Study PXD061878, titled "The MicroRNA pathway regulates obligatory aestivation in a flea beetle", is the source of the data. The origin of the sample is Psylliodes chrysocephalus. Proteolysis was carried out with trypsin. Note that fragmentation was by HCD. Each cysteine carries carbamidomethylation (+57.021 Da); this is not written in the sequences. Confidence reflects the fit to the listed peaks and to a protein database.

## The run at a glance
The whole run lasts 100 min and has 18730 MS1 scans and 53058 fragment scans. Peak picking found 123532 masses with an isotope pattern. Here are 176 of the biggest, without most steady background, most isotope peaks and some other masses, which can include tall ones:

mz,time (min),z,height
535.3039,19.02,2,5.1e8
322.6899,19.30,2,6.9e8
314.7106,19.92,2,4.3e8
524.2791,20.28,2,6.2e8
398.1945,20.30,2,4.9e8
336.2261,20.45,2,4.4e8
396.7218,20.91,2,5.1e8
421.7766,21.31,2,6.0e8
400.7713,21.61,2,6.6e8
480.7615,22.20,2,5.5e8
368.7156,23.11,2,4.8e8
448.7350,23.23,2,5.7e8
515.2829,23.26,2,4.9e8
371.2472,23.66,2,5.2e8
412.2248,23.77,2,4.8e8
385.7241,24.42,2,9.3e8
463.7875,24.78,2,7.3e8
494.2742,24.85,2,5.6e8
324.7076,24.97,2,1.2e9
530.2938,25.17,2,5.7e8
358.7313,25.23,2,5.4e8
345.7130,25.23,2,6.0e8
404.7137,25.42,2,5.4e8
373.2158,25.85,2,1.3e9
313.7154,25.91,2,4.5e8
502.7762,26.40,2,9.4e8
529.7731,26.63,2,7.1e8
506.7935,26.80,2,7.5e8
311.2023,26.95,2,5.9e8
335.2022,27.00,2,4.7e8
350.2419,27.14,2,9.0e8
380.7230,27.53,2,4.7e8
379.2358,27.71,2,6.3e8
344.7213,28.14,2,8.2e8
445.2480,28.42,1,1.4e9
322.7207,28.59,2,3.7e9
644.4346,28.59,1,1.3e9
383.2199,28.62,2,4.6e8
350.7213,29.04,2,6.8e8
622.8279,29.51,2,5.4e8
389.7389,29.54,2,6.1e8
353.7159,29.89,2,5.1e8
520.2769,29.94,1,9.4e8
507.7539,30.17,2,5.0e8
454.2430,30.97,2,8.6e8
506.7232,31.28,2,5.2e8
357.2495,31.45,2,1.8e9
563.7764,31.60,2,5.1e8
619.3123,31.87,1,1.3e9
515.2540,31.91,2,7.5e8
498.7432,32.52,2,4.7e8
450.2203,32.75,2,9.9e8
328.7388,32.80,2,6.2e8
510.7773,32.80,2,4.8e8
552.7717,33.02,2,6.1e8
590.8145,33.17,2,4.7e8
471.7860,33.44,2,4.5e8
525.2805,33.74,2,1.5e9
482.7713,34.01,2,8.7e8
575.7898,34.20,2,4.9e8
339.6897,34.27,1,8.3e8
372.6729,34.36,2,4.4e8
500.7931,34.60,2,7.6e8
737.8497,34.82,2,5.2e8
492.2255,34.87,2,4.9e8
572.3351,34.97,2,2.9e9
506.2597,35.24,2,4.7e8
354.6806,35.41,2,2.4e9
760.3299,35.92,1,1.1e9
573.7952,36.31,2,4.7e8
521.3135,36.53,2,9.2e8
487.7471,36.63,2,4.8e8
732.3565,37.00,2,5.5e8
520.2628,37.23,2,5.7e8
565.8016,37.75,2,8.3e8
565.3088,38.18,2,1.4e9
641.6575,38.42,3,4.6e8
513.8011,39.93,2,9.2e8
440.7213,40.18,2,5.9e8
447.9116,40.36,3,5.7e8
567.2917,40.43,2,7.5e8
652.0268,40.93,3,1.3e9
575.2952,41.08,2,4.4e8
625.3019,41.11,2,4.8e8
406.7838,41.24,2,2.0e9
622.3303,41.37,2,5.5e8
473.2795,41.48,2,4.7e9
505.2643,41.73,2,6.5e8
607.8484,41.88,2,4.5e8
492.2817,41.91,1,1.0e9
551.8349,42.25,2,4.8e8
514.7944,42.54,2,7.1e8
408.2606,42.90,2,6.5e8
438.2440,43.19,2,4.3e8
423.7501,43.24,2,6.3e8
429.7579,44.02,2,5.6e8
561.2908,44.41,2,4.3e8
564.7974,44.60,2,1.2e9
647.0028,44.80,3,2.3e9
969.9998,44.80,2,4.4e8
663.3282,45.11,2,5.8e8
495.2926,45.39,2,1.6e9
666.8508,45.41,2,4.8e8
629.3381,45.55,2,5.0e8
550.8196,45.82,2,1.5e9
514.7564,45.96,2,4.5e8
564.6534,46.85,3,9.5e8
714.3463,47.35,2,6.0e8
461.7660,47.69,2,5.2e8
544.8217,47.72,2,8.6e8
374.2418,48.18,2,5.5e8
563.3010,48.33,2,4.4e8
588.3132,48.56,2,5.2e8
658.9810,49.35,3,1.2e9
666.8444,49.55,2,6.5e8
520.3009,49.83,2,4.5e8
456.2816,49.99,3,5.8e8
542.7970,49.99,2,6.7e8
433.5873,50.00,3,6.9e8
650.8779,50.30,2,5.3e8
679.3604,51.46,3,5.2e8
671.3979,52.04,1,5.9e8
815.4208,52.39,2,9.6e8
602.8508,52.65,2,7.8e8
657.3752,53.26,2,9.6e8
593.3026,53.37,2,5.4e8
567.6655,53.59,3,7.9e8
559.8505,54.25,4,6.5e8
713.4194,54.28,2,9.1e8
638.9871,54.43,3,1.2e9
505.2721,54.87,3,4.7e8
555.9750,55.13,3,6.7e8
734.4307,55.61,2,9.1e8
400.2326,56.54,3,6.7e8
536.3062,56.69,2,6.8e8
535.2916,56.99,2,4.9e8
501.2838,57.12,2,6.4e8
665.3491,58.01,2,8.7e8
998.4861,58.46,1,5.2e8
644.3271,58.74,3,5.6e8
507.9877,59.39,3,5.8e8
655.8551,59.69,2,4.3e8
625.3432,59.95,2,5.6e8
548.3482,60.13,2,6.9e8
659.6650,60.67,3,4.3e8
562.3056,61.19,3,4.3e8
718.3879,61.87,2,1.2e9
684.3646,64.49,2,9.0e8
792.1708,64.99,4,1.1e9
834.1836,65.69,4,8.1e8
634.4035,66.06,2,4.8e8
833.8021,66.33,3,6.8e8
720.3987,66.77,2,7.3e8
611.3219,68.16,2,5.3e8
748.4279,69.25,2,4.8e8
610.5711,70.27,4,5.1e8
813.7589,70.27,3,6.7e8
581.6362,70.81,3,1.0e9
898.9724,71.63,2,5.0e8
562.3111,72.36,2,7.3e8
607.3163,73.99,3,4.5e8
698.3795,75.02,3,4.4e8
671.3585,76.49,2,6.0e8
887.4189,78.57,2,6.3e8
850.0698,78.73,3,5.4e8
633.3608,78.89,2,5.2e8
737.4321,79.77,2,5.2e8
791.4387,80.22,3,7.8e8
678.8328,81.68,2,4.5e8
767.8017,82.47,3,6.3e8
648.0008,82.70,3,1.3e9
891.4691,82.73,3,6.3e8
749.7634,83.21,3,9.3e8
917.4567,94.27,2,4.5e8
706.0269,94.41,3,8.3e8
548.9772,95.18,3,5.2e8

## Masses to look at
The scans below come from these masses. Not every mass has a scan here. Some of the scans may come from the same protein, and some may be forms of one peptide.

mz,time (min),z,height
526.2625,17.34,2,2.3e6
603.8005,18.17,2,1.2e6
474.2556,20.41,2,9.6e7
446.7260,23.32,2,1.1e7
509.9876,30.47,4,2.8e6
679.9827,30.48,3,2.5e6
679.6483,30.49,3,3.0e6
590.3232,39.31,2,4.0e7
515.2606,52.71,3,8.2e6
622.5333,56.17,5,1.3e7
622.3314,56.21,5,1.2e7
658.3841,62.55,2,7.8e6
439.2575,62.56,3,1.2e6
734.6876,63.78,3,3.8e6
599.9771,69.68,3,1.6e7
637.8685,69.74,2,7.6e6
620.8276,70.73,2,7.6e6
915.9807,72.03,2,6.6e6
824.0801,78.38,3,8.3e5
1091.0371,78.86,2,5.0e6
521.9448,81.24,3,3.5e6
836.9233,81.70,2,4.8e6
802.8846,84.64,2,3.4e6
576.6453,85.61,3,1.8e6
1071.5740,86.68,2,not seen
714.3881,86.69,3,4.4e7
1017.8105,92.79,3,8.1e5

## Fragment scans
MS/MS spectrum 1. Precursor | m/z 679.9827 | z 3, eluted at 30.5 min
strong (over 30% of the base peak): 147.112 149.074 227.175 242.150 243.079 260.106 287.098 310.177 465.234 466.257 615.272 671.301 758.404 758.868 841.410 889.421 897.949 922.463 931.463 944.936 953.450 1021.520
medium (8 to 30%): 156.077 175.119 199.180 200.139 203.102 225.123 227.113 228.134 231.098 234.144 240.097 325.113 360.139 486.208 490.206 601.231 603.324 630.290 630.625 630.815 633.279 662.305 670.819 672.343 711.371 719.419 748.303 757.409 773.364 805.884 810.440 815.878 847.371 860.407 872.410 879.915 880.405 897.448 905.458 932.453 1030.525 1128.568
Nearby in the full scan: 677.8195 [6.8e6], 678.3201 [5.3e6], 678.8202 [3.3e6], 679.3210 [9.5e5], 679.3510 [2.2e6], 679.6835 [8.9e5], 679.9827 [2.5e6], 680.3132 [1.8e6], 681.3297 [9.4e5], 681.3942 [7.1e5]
Peak assignments: y1 at 147.112 | y2 at 310.177 | y4 at 466.257 | y5 at 603.324 | y8 at 931.463 | y9 at 1030.525 | y14++ at 815.878 | y15++ at 889.421 | y16++ at 953.450 | b2 at 260.106 | y4-NH3++ at 225.123 | y15-H2O++ at 880.405 | y16-NH3++ at 944.936 | b2-NH3 at 243.079 | int SHNF at 486.208
Call: MQFDSHNFVAQEHGVYK selected as M+1 (very high)
Source protein: GOLD domain-containing protein (PSYICH_LOCUS14674, A0A9P0GML6)

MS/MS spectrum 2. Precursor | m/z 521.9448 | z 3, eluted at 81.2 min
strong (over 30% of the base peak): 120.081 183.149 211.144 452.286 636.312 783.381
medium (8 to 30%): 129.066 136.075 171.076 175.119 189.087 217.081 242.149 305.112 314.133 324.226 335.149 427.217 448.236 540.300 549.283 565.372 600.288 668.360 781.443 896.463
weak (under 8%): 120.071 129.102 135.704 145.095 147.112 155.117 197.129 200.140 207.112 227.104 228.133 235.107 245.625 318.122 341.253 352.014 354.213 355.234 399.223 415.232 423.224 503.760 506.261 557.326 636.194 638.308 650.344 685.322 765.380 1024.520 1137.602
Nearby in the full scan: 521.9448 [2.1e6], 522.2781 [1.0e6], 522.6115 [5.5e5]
Peak assignments: y1 at 175.119 | y2 at 335.149 | y3 at 448.236 | y4 at 549.283 | y5 at 636.312 | y6 at 783.381 | y7 at 896.463 | y8 at 1024.520 | y9 at 1137.602 | b2 at 217.081 | b3 at 314.133 | b4 at 427.217 | b5 at 540.300 | b6 at 668.360 | b7 at 781.443 | y2-NH3 at 318.122 | y8-H2O++ at 503.760 | b6-H2O at 650.344 | a2 at 189.087 | a4 at 399.223 | int PI-CO at 183.149 | int FS-CO at 207.112 | int PI at 211.144 | int FS at 235.107 | int IQ at 242.149 | int PII at 324.226 | int IIQ at 355.234 | int PIIQ at 452.286 | int PIIQI at 565.372 | immonium F at 120.081
Call: TDPIIQIFSTLCR (very high)
Source protein: Coatomer subunit beta (PSYICH_LOCUS3180, A0A9P0CI17)

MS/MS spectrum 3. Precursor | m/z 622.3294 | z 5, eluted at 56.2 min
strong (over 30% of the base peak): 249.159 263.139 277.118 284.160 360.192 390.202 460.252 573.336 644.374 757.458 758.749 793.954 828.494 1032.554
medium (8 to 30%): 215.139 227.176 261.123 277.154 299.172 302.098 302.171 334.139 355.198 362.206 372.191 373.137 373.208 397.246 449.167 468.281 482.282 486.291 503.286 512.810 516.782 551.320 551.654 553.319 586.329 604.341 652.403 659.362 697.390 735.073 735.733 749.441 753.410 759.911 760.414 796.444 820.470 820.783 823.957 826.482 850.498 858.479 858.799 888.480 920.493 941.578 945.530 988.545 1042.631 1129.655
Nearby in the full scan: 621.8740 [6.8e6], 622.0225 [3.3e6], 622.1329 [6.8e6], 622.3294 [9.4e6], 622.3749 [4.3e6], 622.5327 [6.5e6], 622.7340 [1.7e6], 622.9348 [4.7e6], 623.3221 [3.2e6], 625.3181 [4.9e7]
Peak assignments: y4 at 482.282 | y5 at 553.319 | y7 at 749.441 | y8 at 820.470 | y10 at 1032.554 | y10++ at 516.782 | y14++ at 759.911 | y15++ at 823.957 | y16++ at 888.480 | y18++ at 988.545 | y18+++ at 659.362 | y24+++ at 858.799 | y14++ isotope at 760.414
Call: SIFGEDALAN[Deamidated]LSIEKPFNKPDAPVAGHIR (moderate) / SIFGEDALANLSIEKPFNKPDAPVAGHIR selected as M+1 (very low)
Source protein: Coatomer subunit beta (PSYICH_LOCUS3180, A0A9P0CI17)

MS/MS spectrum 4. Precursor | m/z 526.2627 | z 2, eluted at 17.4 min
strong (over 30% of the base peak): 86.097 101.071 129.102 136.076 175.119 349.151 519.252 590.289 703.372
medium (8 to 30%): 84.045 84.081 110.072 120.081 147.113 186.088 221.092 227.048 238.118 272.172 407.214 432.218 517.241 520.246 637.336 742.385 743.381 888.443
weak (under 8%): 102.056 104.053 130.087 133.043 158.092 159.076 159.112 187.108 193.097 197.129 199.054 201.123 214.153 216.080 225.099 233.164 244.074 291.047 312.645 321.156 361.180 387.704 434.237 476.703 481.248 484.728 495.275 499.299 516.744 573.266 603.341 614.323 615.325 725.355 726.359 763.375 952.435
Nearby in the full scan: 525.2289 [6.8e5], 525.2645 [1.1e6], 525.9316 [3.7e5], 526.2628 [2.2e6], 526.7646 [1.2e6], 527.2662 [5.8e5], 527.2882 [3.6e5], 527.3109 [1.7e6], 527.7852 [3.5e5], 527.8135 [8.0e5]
Peak assignments: y1 at 175.119 | y3 at 361.180 | y4 at 432.218 | y5 at 519.252 | y6 at 590.289 | y7 at 703.372 | b2 at 221.092 | b3 at 349.151 | y1-NH3 at 158.092 | y6-NH3 at 573.266 | y8-H2O++ at 407.214 | a2 at 193.097 | a3 at 321.156 | int AS at 159.076 | int GQ at 186.088 | immonium Q-NH3 at 84.045 | immonium L/I at 86.097 | immonium Q at 101.071 | immonium Y at 136.076
Call: YGQIASAADR (very high)
Source protein: Coatomer subunit beta (PSYICH_LOCUS3180, A0A9P0CI17)

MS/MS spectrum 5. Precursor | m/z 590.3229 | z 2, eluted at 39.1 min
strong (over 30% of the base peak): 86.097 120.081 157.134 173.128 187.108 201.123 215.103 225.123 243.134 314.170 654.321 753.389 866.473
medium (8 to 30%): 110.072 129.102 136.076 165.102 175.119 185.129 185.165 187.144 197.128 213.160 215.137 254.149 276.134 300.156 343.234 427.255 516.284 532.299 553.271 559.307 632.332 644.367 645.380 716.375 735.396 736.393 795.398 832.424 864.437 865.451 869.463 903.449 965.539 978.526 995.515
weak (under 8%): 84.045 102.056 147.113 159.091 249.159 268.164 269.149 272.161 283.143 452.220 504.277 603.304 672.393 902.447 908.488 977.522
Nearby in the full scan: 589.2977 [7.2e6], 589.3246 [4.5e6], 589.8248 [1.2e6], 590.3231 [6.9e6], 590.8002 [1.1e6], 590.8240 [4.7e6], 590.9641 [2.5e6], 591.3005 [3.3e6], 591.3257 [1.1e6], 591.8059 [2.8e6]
Peak assignments: y1 at 175.119 | y3 at 452.220 | y4 at 553.271 | y5 at 654.321 | y6 at 753.389 | y7 at 866.473 | y8 at 965.539 | b2 at 215.103 | b3 at 314.170 | b4 at 427.255 | a2 at 187.108 | int VT-CO at 173.128 | int VL-CO at 185.165 | int VT at 201.123 | int VL at 213.160 | immonium L/I at 86.097 | immonium Y at 136.076
Call: DVVLVTTNYR (very high)
Source protein: Carboxylic ester hydrolase (PSYICH_LOCUS3523, A0A9P0CM68)

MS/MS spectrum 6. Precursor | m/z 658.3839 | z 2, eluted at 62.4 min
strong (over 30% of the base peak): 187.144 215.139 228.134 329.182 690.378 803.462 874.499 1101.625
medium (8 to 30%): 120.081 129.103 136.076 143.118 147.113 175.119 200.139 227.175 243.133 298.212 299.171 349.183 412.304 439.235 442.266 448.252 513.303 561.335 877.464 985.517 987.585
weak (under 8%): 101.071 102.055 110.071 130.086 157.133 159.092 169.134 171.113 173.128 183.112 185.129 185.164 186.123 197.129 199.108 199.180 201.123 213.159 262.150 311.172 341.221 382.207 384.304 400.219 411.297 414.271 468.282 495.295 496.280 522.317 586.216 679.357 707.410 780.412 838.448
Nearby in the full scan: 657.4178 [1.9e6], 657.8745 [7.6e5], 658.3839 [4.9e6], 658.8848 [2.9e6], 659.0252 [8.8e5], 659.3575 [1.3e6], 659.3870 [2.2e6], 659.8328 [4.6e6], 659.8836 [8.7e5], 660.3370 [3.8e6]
Peak assignments: y1 at 175.119 | y2 at 262.150 | y3 at 349.183 | y4 at 448.252 | y5 at 561.335 | y6 at 690.378 | y7 at 803.462 | y8 at 874.499 | y9 at 987.585 | y10 at 1101.625 | b2 at 215.139 | b3 at 329.182 | b4 at 442.266 | b5 at 513.303 | b2-H2O at 197.129 | b3-H2O at 311.172 | b5-H2O at 495.295 | b5-NH3 at 496.280 | a2 at 187.144 | a4 at 414.271 | int LA-CO at 157.133 | int LA at 185.129 | int LV-CO at 185.164 | int LN-CO at 200.139 | int LV at 213.159 | int LN at 228.134 | int LE at 243.133 | int LAL at 298.212 | int NLA at 299.171 | int LNL at 341.221 | immonium E at 102.055
Call: TLNLALELVSSR (very high)
Source protein: Coatomer subunit beta (PSYICH_LOCUS3180, A0A9P0CI17)

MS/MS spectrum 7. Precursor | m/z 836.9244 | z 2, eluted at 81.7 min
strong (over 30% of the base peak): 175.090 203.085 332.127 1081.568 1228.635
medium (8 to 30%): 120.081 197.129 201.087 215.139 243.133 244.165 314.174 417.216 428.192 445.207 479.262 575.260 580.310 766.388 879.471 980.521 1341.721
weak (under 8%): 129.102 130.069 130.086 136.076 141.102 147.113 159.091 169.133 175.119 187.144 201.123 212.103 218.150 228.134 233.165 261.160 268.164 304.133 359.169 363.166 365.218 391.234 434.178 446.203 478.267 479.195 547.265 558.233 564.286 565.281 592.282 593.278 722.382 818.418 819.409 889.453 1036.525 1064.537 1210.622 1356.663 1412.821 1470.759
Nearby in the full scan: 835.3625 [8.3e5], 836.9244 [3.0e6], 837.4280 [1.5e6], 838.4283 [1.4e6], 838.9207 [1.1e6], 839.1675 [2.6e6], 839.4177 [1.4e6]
Peak assignments: y1 at 147.113 | y2 at 218.150 | y3 at 365.218 | y4 at 479.262 | y5 at 580.310 | y6 at 766.388 | y7 at 879.471 | y8 at 980.521 | y9 at 1081.568 | y10 at 1228.635 | y11 at 1341.721 | y12 at 1470.759 | b2 at 203.085 | b3 at 332.127 | b4 at 445.207 | b5 at 592.282 | y1-H2O at 129.102 | y1-NH3 at 130.086 | y2-NH3 at 201.123 | y9-NH3 at 1064.537 | y10-H2O at 1210.622 | b8-H2O at 889.453 | a2 at 175.090 | a3 at 304.133 | a4 at 417.216 | a5 at 564.286 | int TL-CO at 187.144 | int TL-H2O at 197.129 | int AE at 201.087 | int TL at 215.139 | int IF-CO at 233.165 | int EI at 243.133 | int IF at 261.160 | int AEI at 314.174 | int TNF at 363.166 | immonium F at 120.081 | immonium W at 159.091
Call: MAEIFTTLWTNFAK (very high)
Source protein: Carboxylic ester hydrolase (PSYICH_LOCUS3523, A0A9P0CM68)

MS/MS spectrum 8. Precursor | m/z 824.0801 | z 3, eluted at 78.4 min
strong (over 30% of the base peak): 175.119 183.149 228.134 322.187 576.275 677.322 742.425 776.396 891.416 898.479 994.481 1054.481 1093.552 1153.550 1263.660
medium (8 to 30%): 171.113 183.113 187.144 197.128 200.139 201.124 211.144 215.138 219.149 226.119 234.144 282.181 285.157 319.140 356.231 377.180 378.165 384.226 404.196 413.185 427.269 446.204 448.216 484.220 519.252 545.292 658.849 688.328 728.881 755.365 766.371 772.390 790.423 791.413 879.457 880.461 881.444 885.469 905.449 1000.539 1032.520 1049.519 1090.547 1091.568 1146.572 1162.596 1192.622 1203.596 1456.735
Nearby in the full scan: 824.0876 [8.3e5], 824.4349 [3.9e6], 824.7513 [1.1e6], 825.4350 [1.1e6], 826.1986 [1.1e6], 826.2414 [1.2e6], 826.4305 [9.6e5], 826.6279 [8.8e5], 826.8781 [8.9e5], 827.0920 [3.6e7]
Peak assignments: y1 at 175.119 | y3 at 377.180 | y4 at 448.216 | y5 at 519.252 | y6 at 576.275 | y7 at 677.322 | y8 at 776.396 | y9 at 891.416 | y10 at 1054.481 | y11 at 1153.550 | b2 at 171.113 | b8 at 772.390 | b9 at 885.469 | b12 at 1203.596 | b8-NH3 at 755.365 | int NGI at 285.157 | int FGN at 319.140 | int VYD at 378.165 | int GNIV at 384.226
Call: VASTENGIIFGNIVYDVTGAASDR selected as M+1 (very high)
Source protein: Coatomer subunit beta (PSYICH_LOCUS3180, A0A9P0CI17)

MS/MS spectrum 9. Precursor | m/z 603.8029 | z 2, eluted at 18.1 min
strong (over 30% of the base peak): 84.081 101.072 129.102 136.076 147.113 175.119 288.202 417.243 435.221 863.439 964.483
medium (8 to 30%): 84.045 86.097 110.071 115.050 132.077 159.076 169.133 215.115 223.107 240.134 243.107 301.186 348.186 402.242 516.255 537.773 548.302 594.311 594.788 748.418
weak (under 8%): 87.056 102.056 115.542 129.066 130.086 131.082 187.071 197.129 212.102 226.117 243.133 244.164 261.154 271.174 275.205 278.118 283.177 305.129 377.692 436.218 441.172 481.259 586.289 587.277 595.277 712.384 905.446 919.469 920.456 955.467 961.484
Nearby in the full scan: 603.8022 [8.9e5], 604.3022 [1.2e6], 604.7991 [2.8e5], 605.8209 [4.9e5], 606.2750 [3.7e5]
Peak assignments: y1 at 147.113 | y2 at 261.154 | y3 at 348.186 | y4 at 435.221 | y5 at 548.302 | y7 at 748.418 | y8 at 863.439 | y9 at 964.483 | b2 at 115.050 | b3 at 243.107 | y1-H2O at 129.102 | y1-NH3 at 130.086 | y10-H2O++ at 537.773 | b5-H2O at 441.172 | a2 at 87.056 | a3 at 215.115 | p-H2O++ at 594.788 | p-NH3++ at 595.277 | immonium Q-NH3 at 84.045 | immonium K-NH3 at 84.081 | immonium L/I at 86.097 | immonium Q at 101.072
Call: GGQTDSLISSNK (very high)
Source protein: Coatomer subunit beta (PSYICH_LOCUS3180, A0A9P0CI17)

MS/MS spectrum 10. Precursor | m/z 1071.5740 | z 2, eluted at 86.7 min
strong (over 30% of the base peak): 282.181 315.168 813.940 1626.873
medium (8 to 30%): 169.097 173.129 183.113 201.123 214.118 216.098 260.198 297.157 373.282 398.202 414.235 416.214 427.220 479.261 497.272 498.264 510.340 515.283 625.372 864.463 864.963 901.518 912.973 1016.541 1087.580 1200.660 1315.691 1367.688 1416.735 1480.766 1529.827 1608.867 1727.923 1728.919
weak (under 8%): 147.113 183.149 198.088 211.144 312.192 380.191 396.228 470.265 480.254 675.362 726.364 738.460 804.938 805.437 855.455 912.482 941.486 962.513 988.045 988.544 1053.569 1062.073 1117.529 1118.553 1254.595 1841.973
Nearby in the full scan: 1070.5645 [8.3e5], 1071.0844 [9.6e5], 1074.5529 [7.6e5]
Peak assignments: y1 at 147.113 | y2 at 260.198 | y3 at 373.282 | y4 at 510.340 | y5 at 625.372 | y6 at 738.460 | y7 at 901.518 | y8 at 1016.541 | y9 at 1087.580 | y10 at 1200.660 | y11 at 1315.691 | y12 at 1416.735 | y13 at 1529.827 | y14 at 1626.873 | y14++ at 813.940 | y15 at 1727.923 | y15++ at 864.463 | y16 at 1841.973 | b2 at 201.123 | b4 at 414.235 | b5 at 515.283 | b9 at 941.486 | y14-H2O at 1608.867 | y14-H2O++ at 804.938 | y14-NH3++ at 805.437 | y15-H2O++ at 855.455 | y16-H2O++ at 912.482 | y16-NH3++ at 912.973 | y17-NH3++ at 962.513 | b2-H2O at 183.113 | b3-H2O at 282.181 | b4-H2O at 396.228 | b5-H2O at 497.272 | a2 at 173.129 | p-H2O++ at 1062.073 | int PL-CO at 183.149 | int NT-H2O at 198.088 | int PL at 211.144 | int VN at 214.118 | int NT at 216.098 | int TVN-H2O at 297.157 | int TPL at 312.192 | int TVN at 315.168 | int TVNT at 416.214 | int PLTD at 427.220 | int LDHL at 479.261 | y15++ isotope at 864.963 | y15 isotope at 1728.919
Call: VTVNTPLTDLADYLDHLLK selected as M+1 (very high)
Source protein: Coatomer subunit beta (PSYICH_LOCUS3180, A0A9P0CI17)

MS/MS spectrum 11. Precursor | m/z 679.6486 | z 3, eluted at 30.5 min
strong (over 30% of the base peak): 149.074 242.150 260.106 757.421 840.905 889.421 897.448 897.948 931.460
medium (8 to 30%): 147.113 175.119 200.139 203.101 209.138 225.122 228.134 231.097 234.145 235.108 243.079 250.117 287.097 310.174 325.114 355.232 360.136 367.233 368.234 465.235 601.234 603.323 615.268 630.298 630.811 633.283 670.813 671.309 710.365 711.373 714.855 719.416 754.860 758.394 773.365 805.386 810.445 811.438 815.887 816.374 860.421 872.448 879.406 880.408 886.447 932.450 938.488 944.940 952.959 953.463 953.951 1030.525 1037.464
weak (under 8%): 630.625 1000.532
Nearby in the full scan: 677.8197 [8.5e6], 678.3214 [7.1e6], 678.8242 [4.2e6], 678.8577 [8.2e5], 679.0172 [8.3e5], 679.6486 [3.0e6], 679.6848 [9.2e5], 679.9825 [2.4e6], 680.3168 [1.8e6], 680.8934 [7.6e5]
Peak assignments: y1 at 147.113 | y2 at 310.174 | y5 at 603.323 | y7 at 860.421 | y8 at 931.460 | y9 at 1030.525 | y12++ at 714.855 | y14++ at 815.887 | y15++ at 889.421 | y16++ at 953.463 | b2 at 260.106 | y4-NH3++ at 225.122 | y15-H2O++ at 880.408 | y16-NH3++ at 944.940 | b2-NH3 at 243.079
Call: MQFDSHNFVAQEHGVYK (very high)
Source protein: GOLD domain-containing protein (PSYICH_LOCUS14674, A0A9P0GML6)

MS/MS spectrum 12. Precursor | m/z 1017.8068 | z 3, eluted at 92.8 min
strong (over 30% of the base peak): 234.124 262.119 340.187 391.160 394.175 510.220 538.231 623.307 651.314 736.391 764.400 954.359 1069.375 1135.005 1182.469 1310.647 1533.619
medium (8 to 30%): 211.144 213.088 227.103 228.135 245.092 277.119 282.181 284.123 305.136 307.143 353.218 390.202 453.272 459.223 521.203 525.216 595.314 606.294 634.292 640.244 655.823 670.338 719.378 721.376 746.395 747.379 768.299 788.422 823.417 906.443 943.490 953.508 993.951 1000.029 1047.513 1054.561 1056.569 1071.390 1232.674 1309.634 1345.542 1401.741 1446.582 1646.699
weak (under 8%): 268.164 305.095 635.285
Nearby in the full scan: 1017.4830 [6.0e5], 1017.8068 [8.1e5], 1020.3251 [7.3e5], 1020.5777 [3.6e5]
Peak assignments: y2 at 307.143 | y3 at 394.175 | y4 at 525.216 | y5 at 640.244 | y6 at 768.299 | y8 at 954.359 | y10 at 1182.469 | y11 at 1345.542 | y12 at 1446.582 | y13 at 1533.619 | y14 at 1646.699 | b2 at 262.119 | b3 at 391.160 | b4 at 538.231 | b5 at 651.314 | b6 at 764.400 | b9 at 1047.513 | b2-NH3 at 245.092 | b4-NH3 at 521.203 | b5-NH3 at 634.292 | b6-H2O at 746.395 | b6-NH3 at 747.379 | a2 at 234.124 | int IP at 211.144 | int PD at 213.088 | int FE at 277.119 | int PDA at 284.123 | int EFL at 390.202
Call: NFEFLIPDAP[Oxidation]ELISTYLDGEQDMSCK selected as M+3 (high)
Source protein: Coatomer subunit beta (PSYICH_LOCUS3180, A0A9P0CI17)

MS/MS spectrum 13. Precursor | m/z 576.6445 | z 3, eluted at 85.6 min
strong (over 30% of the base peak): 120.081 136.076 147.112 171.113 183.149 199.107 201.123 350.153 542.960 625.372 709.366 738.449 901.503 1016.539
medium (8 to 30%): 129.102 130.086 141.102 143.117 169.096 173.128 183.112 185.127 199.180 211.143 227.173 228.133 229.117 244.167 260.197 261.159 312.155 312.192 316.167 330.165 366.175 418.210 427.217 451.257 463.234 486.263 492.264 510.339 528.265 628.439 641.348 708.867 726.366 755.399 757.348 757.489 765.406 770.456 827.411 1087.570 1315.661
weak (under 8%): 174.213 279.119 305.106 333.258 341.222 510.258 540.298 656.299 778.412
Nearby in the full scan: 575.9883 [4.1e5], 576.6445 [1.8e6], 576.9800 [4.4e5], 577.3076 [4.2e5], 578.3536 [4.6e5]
Peak assignments: y1 at 147.112 | y2 at 260.197 | y4 at 510.339 | y5 at 625.372 | y6 at 738.449 | y7 at 901.503 | y7++ at 451.257 | y8 at 1016.539 | y9 at 1087.570 | y12++ at 708.867 | y13++ at 765.406 | y14+++ at 542.960 | b2 at 199.107 | b3 at 312.192 | b5 at 528.265 | b6 at 641.348 | b8 at 827.411 | y1-H2O at 129.102 | y1-NH3 at 130.086 | b5-H2O at 510.258 | a2 at 171.113 | int PL-CO at 183.149 | int LA at 185.127 | int LL-CO at 199.180 | int DL-CO at 201.123 | int PL at 211.143 | int LL at 227.173 | int DL at 229.117 | int LTD-H2O at 312.155 | int LTD at 330.165 | int LDH at 366.175 | int PLTD at 427.217 | int PLTDL at 540.298 | immonium Y at 136.076 | y12++ isotope at 709.366
Call: TPLTDLADYLDHLLK (very high)
Source protein: Coatomer subunit beta (PSYICH_LOCUS3180, A0A9P0CI17)

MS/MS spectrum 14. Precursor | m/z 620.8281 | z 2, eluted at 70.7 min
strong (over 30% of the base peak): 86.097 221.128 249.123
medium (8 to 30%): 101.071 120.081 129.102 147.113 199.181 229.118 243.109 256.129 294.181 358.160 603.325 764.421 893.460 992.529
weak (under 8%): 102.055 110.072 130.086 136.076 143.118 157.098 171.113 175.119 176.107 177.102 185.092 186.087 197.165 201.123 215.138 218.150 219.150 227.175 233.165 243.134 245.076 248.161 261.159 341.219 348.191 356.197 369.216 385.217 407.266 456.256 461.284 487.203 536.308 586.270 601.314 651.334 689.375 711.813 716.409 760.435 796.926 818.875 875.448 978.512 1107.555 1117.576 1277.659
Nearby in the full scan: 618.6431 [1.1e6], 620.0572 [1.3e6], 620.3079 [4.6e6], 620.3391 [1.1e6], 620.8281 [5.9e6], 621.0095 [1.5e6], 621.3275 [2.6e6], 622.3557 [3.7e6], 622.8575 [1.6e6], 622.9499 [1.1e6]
Peak assignments: y1 at 147.113 | y2 at 294.181 | y3 at 407.266 | y4 at 536.308 | y5 at 651.334 | y6 at 764.421 | y7 at 893.460 | y8 at 992.529 | b2 at 249.123 | b3 at 348.191 | y1-H2O at 129.102 | y1-NH3 at 130.086 | y7-H2O at 875.448 | a2 at 221.128 | int VE-CO at 201.123 | int EL-CO at 215.138 | int VE at 229.118 | int IF-CO at 233.165 | int EL at 243.134 | int DE at 245.076 | int IF at 261.159 | int ELD at 358.160 | int ELDE at 487.203 | immonium L/I at 86.097 | immonium E at 102.055 | immonium F at 120.081
Call: TFVELDEIFK (very high)
Source protein: Carboxylic ester hydrolase (PSYICH_LOCUS3523, A0A9P0CM68)
Another precursor seems to contribute: LLGGQIGLEDFIFAHTK, charge 3, m/z 620.34; its peaks: b2 at 227.175 | y2 at 248.161 | b4 at 341.219 | y3 at 385.217 | y4 at 456.256 | y5 at 603.325 | y6 at 716.409 | y11 at 1277.659

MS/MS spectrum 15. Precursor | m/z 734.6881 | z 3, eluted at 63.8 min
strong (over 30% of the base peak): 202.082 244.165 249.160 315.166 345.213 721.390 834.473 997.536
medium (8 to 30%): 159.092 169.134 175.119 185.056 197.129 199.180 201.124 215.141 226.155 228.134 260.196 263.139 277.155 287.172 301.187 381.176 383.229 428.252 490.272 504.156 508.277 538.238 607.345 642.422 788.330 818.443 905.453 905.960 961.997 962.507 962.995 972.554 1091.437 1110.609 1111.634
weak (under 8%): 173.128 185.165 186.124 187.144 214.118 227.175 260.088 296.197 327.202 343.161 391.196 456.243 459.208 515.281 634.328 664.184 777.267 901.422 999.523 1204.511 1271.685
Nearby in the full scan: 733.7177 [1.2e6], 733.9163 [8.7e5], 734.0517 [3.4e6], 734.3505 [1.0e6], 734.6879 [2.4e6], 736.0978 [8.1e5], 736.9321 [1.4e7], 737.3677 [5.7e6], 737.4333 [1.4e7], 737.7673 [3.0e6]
Peak assignments: y2 at 244.165 | y3 at 345.213 | y4 at 508.277 | y5 at 607.345 | y6 at 721.390 | y7 at 834.473 | y8 at 997.536 | b2 at 202.082 | b3 at 315.166 | b4 at 428.252 | b5 at 515.281 | b10 at 1091.437 | b11 at 1204.511 | y2-H2O at 226.155 | y3-H2O at 327.202 | b2-NH3 at 185.056 | a3 at 287.172 | int IS-CO at 173.128 | int NV-CO at 186.124 | int II-CO at 199.180 | int IS at 201.124 | int NV at 214.118 | int II at 227.175 | int NI at 228.134 | int LY-CO at 249.160 | int SGD at 260.088 | int VY at 263.139 | int LY at 277.155 | int YLN at 391.196
Call: SNIISGDEDCLYLNVYTPK selected as M+1 (very high)
Source protein: Carboxylic ester hydrolase (PSYICH_LOCUS3523, A0A9P0CM68)

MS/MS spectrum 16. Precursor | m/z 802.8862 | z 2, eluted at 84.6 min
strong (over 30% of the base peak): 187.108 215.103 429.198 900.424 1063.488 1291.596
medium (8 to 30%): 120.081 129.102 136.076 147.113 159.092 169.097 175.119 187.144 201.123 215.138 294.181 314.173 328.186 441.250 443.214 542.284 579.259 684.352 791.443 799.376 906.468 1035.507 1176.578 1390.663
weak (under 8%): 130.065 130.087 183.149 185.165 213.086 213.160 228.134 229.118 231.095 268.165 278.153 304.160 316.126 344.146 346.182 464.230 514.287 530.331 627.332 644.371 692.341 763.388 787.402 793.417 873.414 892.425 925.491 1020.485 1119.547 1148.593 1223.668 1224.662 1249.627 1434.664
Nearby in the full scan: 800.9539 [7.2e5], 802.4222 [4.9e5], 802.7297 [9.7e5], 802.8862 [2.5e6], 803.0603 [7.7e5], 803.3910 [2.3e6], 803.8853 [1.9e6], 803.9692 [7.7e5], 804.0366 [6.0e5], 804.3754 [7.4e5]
Peak assignments: y1 at 147.113 | y2 at 294.181 | y3 at 441.250 | y4 at 627.332 | y5 at 684.352 | y6 at 799.376 | y7 at 900.424 | y8 at 1063.488 | y9 at 1176.578 | y10 at 1291.596 | y11 at 1390.663 | b2 at 215.103 | b3 at 314.173 | b4 at 429.198 | b5 at 542.284 | y1-H2O at 129.102 | y1-NH3 at 130.087 | a2 at 187.108 | a5 at 514.287 | int DL-CO at 201.123 | int DL at 229.118 | int VDL at 328.186 | immonium F at 120.081 | immonium Y at 136.076 | immonium W at 159.092
Call: DVVDLYTDGWFFK (very high)
Source protein: Carboxylic ester hydrolase (PSYICH_LOCUS3523, A0A9P0CM68)

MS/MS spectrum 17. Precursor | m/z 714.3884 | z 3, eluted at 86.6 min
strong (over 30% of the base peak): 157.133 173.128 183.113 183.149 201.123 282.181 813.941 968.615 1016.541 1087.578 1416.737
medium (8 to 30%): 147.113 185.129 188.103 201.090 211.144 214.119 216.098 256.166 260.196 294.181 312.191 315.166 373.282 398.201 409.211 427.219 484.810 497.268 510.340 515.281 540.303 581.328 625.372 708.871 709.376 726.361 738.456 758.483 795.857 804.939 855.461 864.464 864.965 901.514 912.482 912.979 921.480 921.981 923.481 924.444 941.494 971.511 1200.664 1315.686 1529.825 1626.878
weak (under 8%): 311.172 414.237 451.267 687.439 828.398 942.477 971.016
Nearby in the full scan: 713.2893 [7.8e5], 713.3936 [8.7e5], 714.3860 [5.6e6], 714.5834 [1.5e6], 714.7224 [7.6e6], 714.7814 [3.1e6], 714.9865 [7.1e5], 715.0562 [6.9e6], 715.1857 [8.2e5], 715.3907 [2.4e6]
Relative to scan 13, this peptide measures about 413.23 Da heavier. Recurring here: that scan's y4, y5, y6, y7, y7++, y8, y9 and y12++. Moved by the same mass: that scan's b5 to 941.494 (b9 here).
Peak assignments: y1 at 147.113 | y2 at 260.196 | y3 at 373.282 | y4 at 510.340 | y5 at 625.372 | y6 at 738.456 | y7 at 901.514 | y7++ at 451.267 | y8 at 1016.541 | y9 at 1087.578 | y10 at 1200.664 | y11 at 1315.686 | y12 at 1416.737 | y12++ at 708.871 | y13 at 1529.825 | y14 at 1626.878 | y14++ at 813.941 | y15++ at 864.464 | y16++ at 921.480 | y17++ at 971.016 | b2 at 201.123 | b4 at 414.237 | b5 at 515.281 | b9 at 941.494 | y14-H2O++ at 804.939 | y15-H2O++ at 855.461 | y16-H2O++ at 912.482 | y16-NH3++ at 912.979 | b2-H2O at 183.113 | b3-H2O at 282.181 | b5-H2O at 497.268 | b9-H2O at 923.481 | a2 at 173.128 | int LA-CO at 157.133 | int PL-CO at 183.149 | int LA at 185.129 | int NT-CO at 188.103 | int PL at 211.144 | int VN at 214.119 | int NT at 216.098 | int TPL-H2O at 294.181 | int TPL at 312.191 | int TVN at 315.166 | int PLTD at 427.219 | int PLTDL at 540.303 | y12++ isotope at 709.376 | y15++ isotope at 864.965 | y16++ isotope at 921.981 | y17++ isotope at 971.511
Call: VTVNTPLTDLADYLDHLLK (very high)
Source protein: Coatomer subunit beta (PSYICH_LOCUS3180, A0A9P0CI17)

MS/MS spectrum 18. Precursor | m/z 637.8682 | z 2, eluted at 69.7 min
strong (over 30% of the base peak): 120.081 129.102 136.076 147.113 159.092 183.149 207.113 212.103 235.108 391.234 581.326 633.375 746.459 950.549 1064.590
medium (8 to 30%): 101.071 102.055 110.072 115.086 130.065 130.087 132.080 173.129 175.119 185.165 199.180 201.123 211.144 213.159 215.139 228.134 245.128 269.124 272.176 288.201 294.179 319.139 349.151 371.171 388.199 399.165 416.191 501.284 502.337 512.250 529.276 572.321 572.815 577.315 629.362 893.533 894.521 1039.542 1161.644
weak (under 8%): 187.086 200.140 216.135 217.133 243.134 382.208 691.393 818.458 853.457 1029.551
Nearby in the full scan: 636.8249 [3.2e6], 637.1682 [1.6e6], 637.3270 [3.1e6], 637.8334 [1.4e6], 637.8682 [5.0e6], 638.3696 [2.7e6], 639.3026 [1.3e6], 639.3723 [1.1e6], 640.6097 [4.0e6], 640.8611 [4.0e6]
Peak assignments: y1 at 175.119 | y2 at 288.201 | y4 at 502.337 | y5 at 633.375 | y6 at 746.459 | y7 at 893.533 | y8 at 950.549 | y9 at 1064.590 | y10 at 1161.644 | y10++ at 581.326 | b2 at 211.144 | b4 at 382.208 | b5 at 529.276 | y10-H2O++ at 572.321 | y10-NH3++ at 572.815 | b5-NH3 at 512.250 | a2 at 183.149 | a5 at 501.284 | int PN at 212.103 | int TI at 215.139 | int PNG at 269.124 | int NGF at 319.139 | int PNGF at 416.191 | immonium F at 120.081
Call: LPNGFLMTIIR (very high)
Source protein: Coatomer subunit beta (PSYICH_LOCUS3180, A0A9P0CI17)

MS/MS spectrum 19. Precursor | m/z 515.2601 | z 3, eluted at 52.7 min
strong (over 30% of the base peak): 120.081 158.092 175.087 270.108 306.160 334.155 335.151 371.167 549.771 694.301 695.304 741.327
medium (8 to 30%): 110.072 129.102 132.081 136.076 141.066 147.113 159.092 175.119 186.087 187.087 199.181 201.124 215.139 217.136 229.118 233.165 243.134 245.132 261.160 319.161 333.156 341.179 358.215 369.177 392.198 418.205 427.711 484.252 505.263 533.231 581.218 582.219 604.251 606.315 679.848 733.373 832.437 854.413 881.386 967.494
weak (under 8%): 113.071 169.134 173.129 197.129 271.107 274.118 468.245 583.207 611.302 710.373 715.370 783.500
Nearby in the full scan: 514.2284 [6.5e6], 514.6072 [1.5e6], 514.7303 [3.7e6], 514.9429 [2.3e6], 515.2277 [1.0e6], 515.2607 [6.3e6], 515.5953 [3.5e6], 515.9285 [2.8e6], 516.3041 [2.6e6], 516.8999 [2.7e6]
Peak assignments: y1 at 175.119 | y3 at 418.205 | y4 at 533.231 | y6 at 741.327 | y6++ at 371.167 | y7 at 854.413 | y7++ at 427.711 | y8 at 967.494 | y8++ at 484.252 | y9++ at 549.771 | y10++ at 606.315 | y11++ at 679.848 | y12++ at 715.370 | b2 at 186.087 | b3 at 333.156 | a2 at 158.092 | int LML at 358.215 | int FLM at 392.198 | immonium H at 110.072 | immonium F at 120.081
Call: NAFLMLLHADQDR (very high)
Source protein: Coatomer subunit beta (PSYICH_LOCUS3180, A0A9P0CI17)

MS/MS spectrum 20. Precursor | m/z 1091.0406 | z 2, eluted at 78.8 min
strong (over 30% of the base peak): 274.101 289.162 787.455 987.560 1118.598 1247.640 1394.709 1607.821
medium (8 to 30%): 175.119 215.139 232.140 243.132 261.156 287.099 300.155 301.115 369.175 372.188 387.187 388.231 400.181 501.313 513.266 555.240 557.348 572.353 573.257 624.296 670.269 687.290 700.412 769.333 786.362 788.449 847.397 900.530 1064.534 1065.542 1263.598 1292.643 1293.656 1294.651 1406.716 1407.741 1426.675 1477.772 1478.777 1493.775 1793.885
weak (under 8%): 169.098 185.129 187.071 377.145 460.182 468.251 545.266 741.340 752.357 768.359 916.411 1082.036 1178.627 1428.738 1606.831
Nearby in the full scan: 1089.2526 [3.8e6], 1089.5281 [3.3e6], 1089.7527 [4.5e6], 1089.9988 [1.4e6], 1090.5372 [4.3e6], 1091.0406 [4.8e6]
Peak assignments: y1 at 175.119 | y2 at 232.140 | y3 at 289.162 | y4 at 388.231 | y5 at 501.313 | y6 at 572.353 | y7 at 700.412 | y9 at 900.530 | y10 at 987.560 | y11 at 1118.598 | y12 at 1247.640 | y13 at 1394.709 | y14 at 1493.775 | y15 at 1607.821 | y17 at 1793.885 | b3 at 274.101 | b4 at 387.187 | b6 at 573.257 | b7 at 687.290 | b8 at 786.362 | b4-H2O at 369.175 | b6-H2O at 555.240 | b7-NH3 at 670.269 | b8-H2O at 768.359 | b8-NH3 at 769.333 | b9-NH3 at 916.411 | p-NH3++ at 1082.036 | int AL at 185.129 | int GE at 187.071 | int EL-CO at 215.139 | int EL at 243.132 | int GEL at 300.155 | int GEN at 301.115 | int GENV at 400.181
Call: SGELGENVFEMSLSQALVGGR selected as M+1 (very high)
Source protein: Coatomer subunit beta (PSYICH_LOCUS3180, A0A9P0CI17)

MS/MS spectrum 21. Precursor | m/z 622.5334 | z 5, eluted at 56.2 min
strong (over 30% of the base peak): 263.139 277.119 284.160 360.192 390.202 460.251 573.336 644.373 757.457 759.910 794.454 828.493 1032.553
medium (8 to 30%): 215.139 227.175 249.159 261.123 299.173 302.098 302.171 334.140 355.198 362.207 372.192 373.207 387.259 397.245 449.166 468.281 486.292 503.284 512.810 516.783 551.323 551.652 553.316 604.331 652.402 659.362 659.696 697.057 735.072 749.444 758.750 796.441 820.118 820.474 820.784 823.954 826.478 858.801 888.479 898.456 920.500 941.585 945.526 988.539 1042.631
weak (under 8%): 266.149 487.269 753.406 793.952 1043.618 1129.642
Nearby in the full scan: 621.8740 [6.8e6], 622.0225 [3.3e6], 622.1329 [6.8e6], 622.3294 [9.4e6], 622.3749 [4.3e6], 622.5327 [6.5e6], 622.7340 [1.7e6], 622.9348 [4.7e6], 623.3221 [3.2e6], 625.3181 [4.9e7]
Peak assignments: y5 at 553.316 | y7 at 749.444 | y8 at 820.474 | y10 at 1032.553 | y10++ at 516.783 | y14++ at 759.910 | y15++ at 823.954 | y16++ at 888.479 | y18++ at 988.539 | y18+++ at 659.362 | y19+++ at 697.057 | y20+++ at 735.072 | y21+++ at 758.750 | y22+++ at 796.441 | y23+++ at 820.118 | y26+++ at 920.500 | int LAN at 299.173 | int GED at 302.098 | int FGE at 334.140 | int EKP at 355.198 | int FGED at 449.166 | int IEKP at 468.281 | int KPFN at 487.269 | y18+++ isotope at 659.696
Call: SIFGEDALANLSIEKPFNKPDAPVAGHIR selected as M+2 (high)
Source protein: Coatomer subunit beta (PSYICH_LOCUS3180, A0A9P0CI17)

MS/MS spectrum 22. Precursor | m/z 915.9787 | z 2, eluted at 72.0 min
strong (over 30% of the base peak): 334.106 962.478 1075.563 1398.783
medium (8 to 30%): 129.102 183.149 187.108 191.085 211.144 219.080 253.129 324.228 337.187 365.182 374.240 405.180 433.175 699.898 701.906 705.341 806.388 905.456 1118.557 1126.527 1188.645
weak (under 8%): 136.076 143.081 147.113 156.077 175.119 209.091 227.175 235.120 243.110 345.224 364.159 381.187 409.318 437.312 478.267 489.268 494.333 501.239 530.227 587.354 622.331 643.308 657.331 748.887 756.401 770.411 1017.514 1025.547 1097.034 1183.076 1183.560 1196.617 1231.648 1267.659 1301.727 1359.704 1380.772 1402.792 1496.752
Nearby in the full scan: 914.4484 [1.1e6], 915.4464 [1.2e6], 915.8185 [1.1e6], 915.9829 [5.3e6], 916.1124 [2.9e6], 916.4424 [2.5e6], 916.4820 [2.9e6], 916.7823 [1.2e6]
Peak assignments: y1 at 147.113 | y4 at 374.240 | y5 at 489.268 | y7 at 705.341 | y8 at 806.388 | y9 at 905.456 | y10 at 962.478 | y11 at 1075.563 | y12 at 1188.645 | y13 at 1301.727 | y14 at 1398.783 | y14++ at 699.898 | b2 at 219.080 | b3 at 334.106 | b4 at 433.175 | b5 at 530.227 | b6 at 643.308 | b7 at 756.401 | y1-H2O at 129.102 | y14-H2O at 1380.772 | a2 at 191.085 | a4 at 405.180 | int PI-CO at 183.149 | int PI at 211.144 | int II at 227.175 | int PII at 324.228 | int PIII at 437.312 | int PIIIG at 494.333
Call: SMDVPIIIGVTSEDGGLK (very high)
Source protein: Carboxylic ester hydrolase (PSYICH_LOCUS3523, A0A9P0CM68)

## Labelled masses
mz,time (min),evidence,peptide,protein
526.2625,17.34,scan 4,YGQIASAADR,Coatomer subunit beta (A0A9P0CI17)
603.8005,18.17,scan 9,GGQTDSLISSNK,Coatomer subunit beta (A0A9P0CI17)
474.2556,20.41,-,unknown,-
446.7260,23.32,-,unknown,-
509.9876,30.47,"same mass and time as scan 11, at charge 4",MQFDSHNFVAQEHGVYK,GOLD domain-containing protein (A0A9P0GML6)
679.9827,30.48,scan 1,MQFDSHNFVAQEHGVYK selected as M+1,GOLD domain-containing protein (A0A9P0GML6)
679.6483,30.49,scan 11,MQFDSHNFVAQEHGVYK,GOLD domain-containing protein (A0A9P0GML6)
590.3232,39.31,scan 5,DVVLVTTNYR,Carboxylic ester hydrolase (A0A9P0CM68)
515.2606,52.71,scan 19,NAFLMLLHADQDR,Coatomer subunit beta (A0A9P0CI17)
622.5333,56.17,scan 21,SIFGEDALANLSIEKPFNKPDAPVAGHIR selected as M+2,Coatomer subunit beta (A0A9P0CI17)
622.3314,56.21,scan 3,SIFGEDALAN[Deamidated]LSIEKPFNKPDAPVAGHIR (uncertain),Coatomer subunit beta (A0A9P0CI17)
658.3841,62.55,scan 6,TLNLALELVSSR,Coatomer subunit beta (A0A9P0CI17)
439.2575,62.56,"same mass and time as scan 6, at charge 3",TLNLALELVSSR,Coatomer subunit beta (A0A9P0CI17)
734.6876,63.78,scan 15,SNIISGDEDCLYLNVYTPK selected as M+1,Carboxylic ester hydrolase (A0A9P0CM68)
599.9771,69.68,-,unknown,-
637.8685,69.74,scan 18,LPNGFLMTIIR,Coatomer subunit beta (A0A9P0CI17)
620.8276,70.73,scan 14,TFVELDEIFK,Carboxylic ester hydrolase (A0A9P0CM68)
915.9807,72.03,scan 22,SMDVPIIIGVTSEDGGLK,Carboxylic ester hydrolase (A0A9P0CM68)
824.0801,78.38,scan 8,VASTENGIIFGNIVYDVTGAASDR selected as M+1,Coatomer subunit beta (A0A9P0CI17)
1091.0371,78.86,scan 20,SGELGENVFEMSLSQALVGGR selected as M+1,Coatomer subunit beta (A0A9P0CI17)
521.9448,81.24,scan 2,TDPIIQIFSTLCR,Coatomer subunit beta (A0A9P0CI17)
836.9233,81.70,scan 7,MAEIFTTLWTNFAK,Carboxylic ester hydrolase (A0A9P0CM68)
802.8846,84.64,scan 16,DVVDLYTDGWFFK,Carboxylic ester hydrolase (A0A9P0CM68)
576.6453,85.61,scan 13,TPLTDLADYLDHLLK,Coatomer subunit beta (A0A9P0CI17)
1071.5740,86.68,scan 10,VTVNTPLTDLADYLDHLLK selected as M+1,Coatomer subunit beta (A0A9P0CI17)
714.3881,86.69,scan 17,VTVNTPLTDLADYLDHLLK,Coatomer subunit beta (A0A9P0CI17)
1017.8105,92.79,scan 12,NFEFLIPDAP[Oxidation]ELISTYLDGEQDMSCK selected as M+3,Coatomer subunit beta (A0A9P0CI17)

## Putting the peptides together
- Scans 2, 3, 4, 6, 8, 9, 10, 12, 13, 17, 18, 19, 20 and 21: 12 peptides of Coatomer subunit beta (PSYICH_LOCUS3180, A0A9P0CI17). These scans cover residues 55-65, 166-191, 193-205, 341-352, 567-576, 622-634, 678-710, 789-812, 851-869 and 897-925 of its 955 residues.
- Scans 5, 7, 14, 15, 16 and 22: 6 peptides of Carboxylic ester hydrolase (PSYICH_LOCUS3523, A0A9P0CM68). These scans cover residues 95-113, 152-161, 284-293, 330-347, 406-418 and 490-503 of its 569 residues.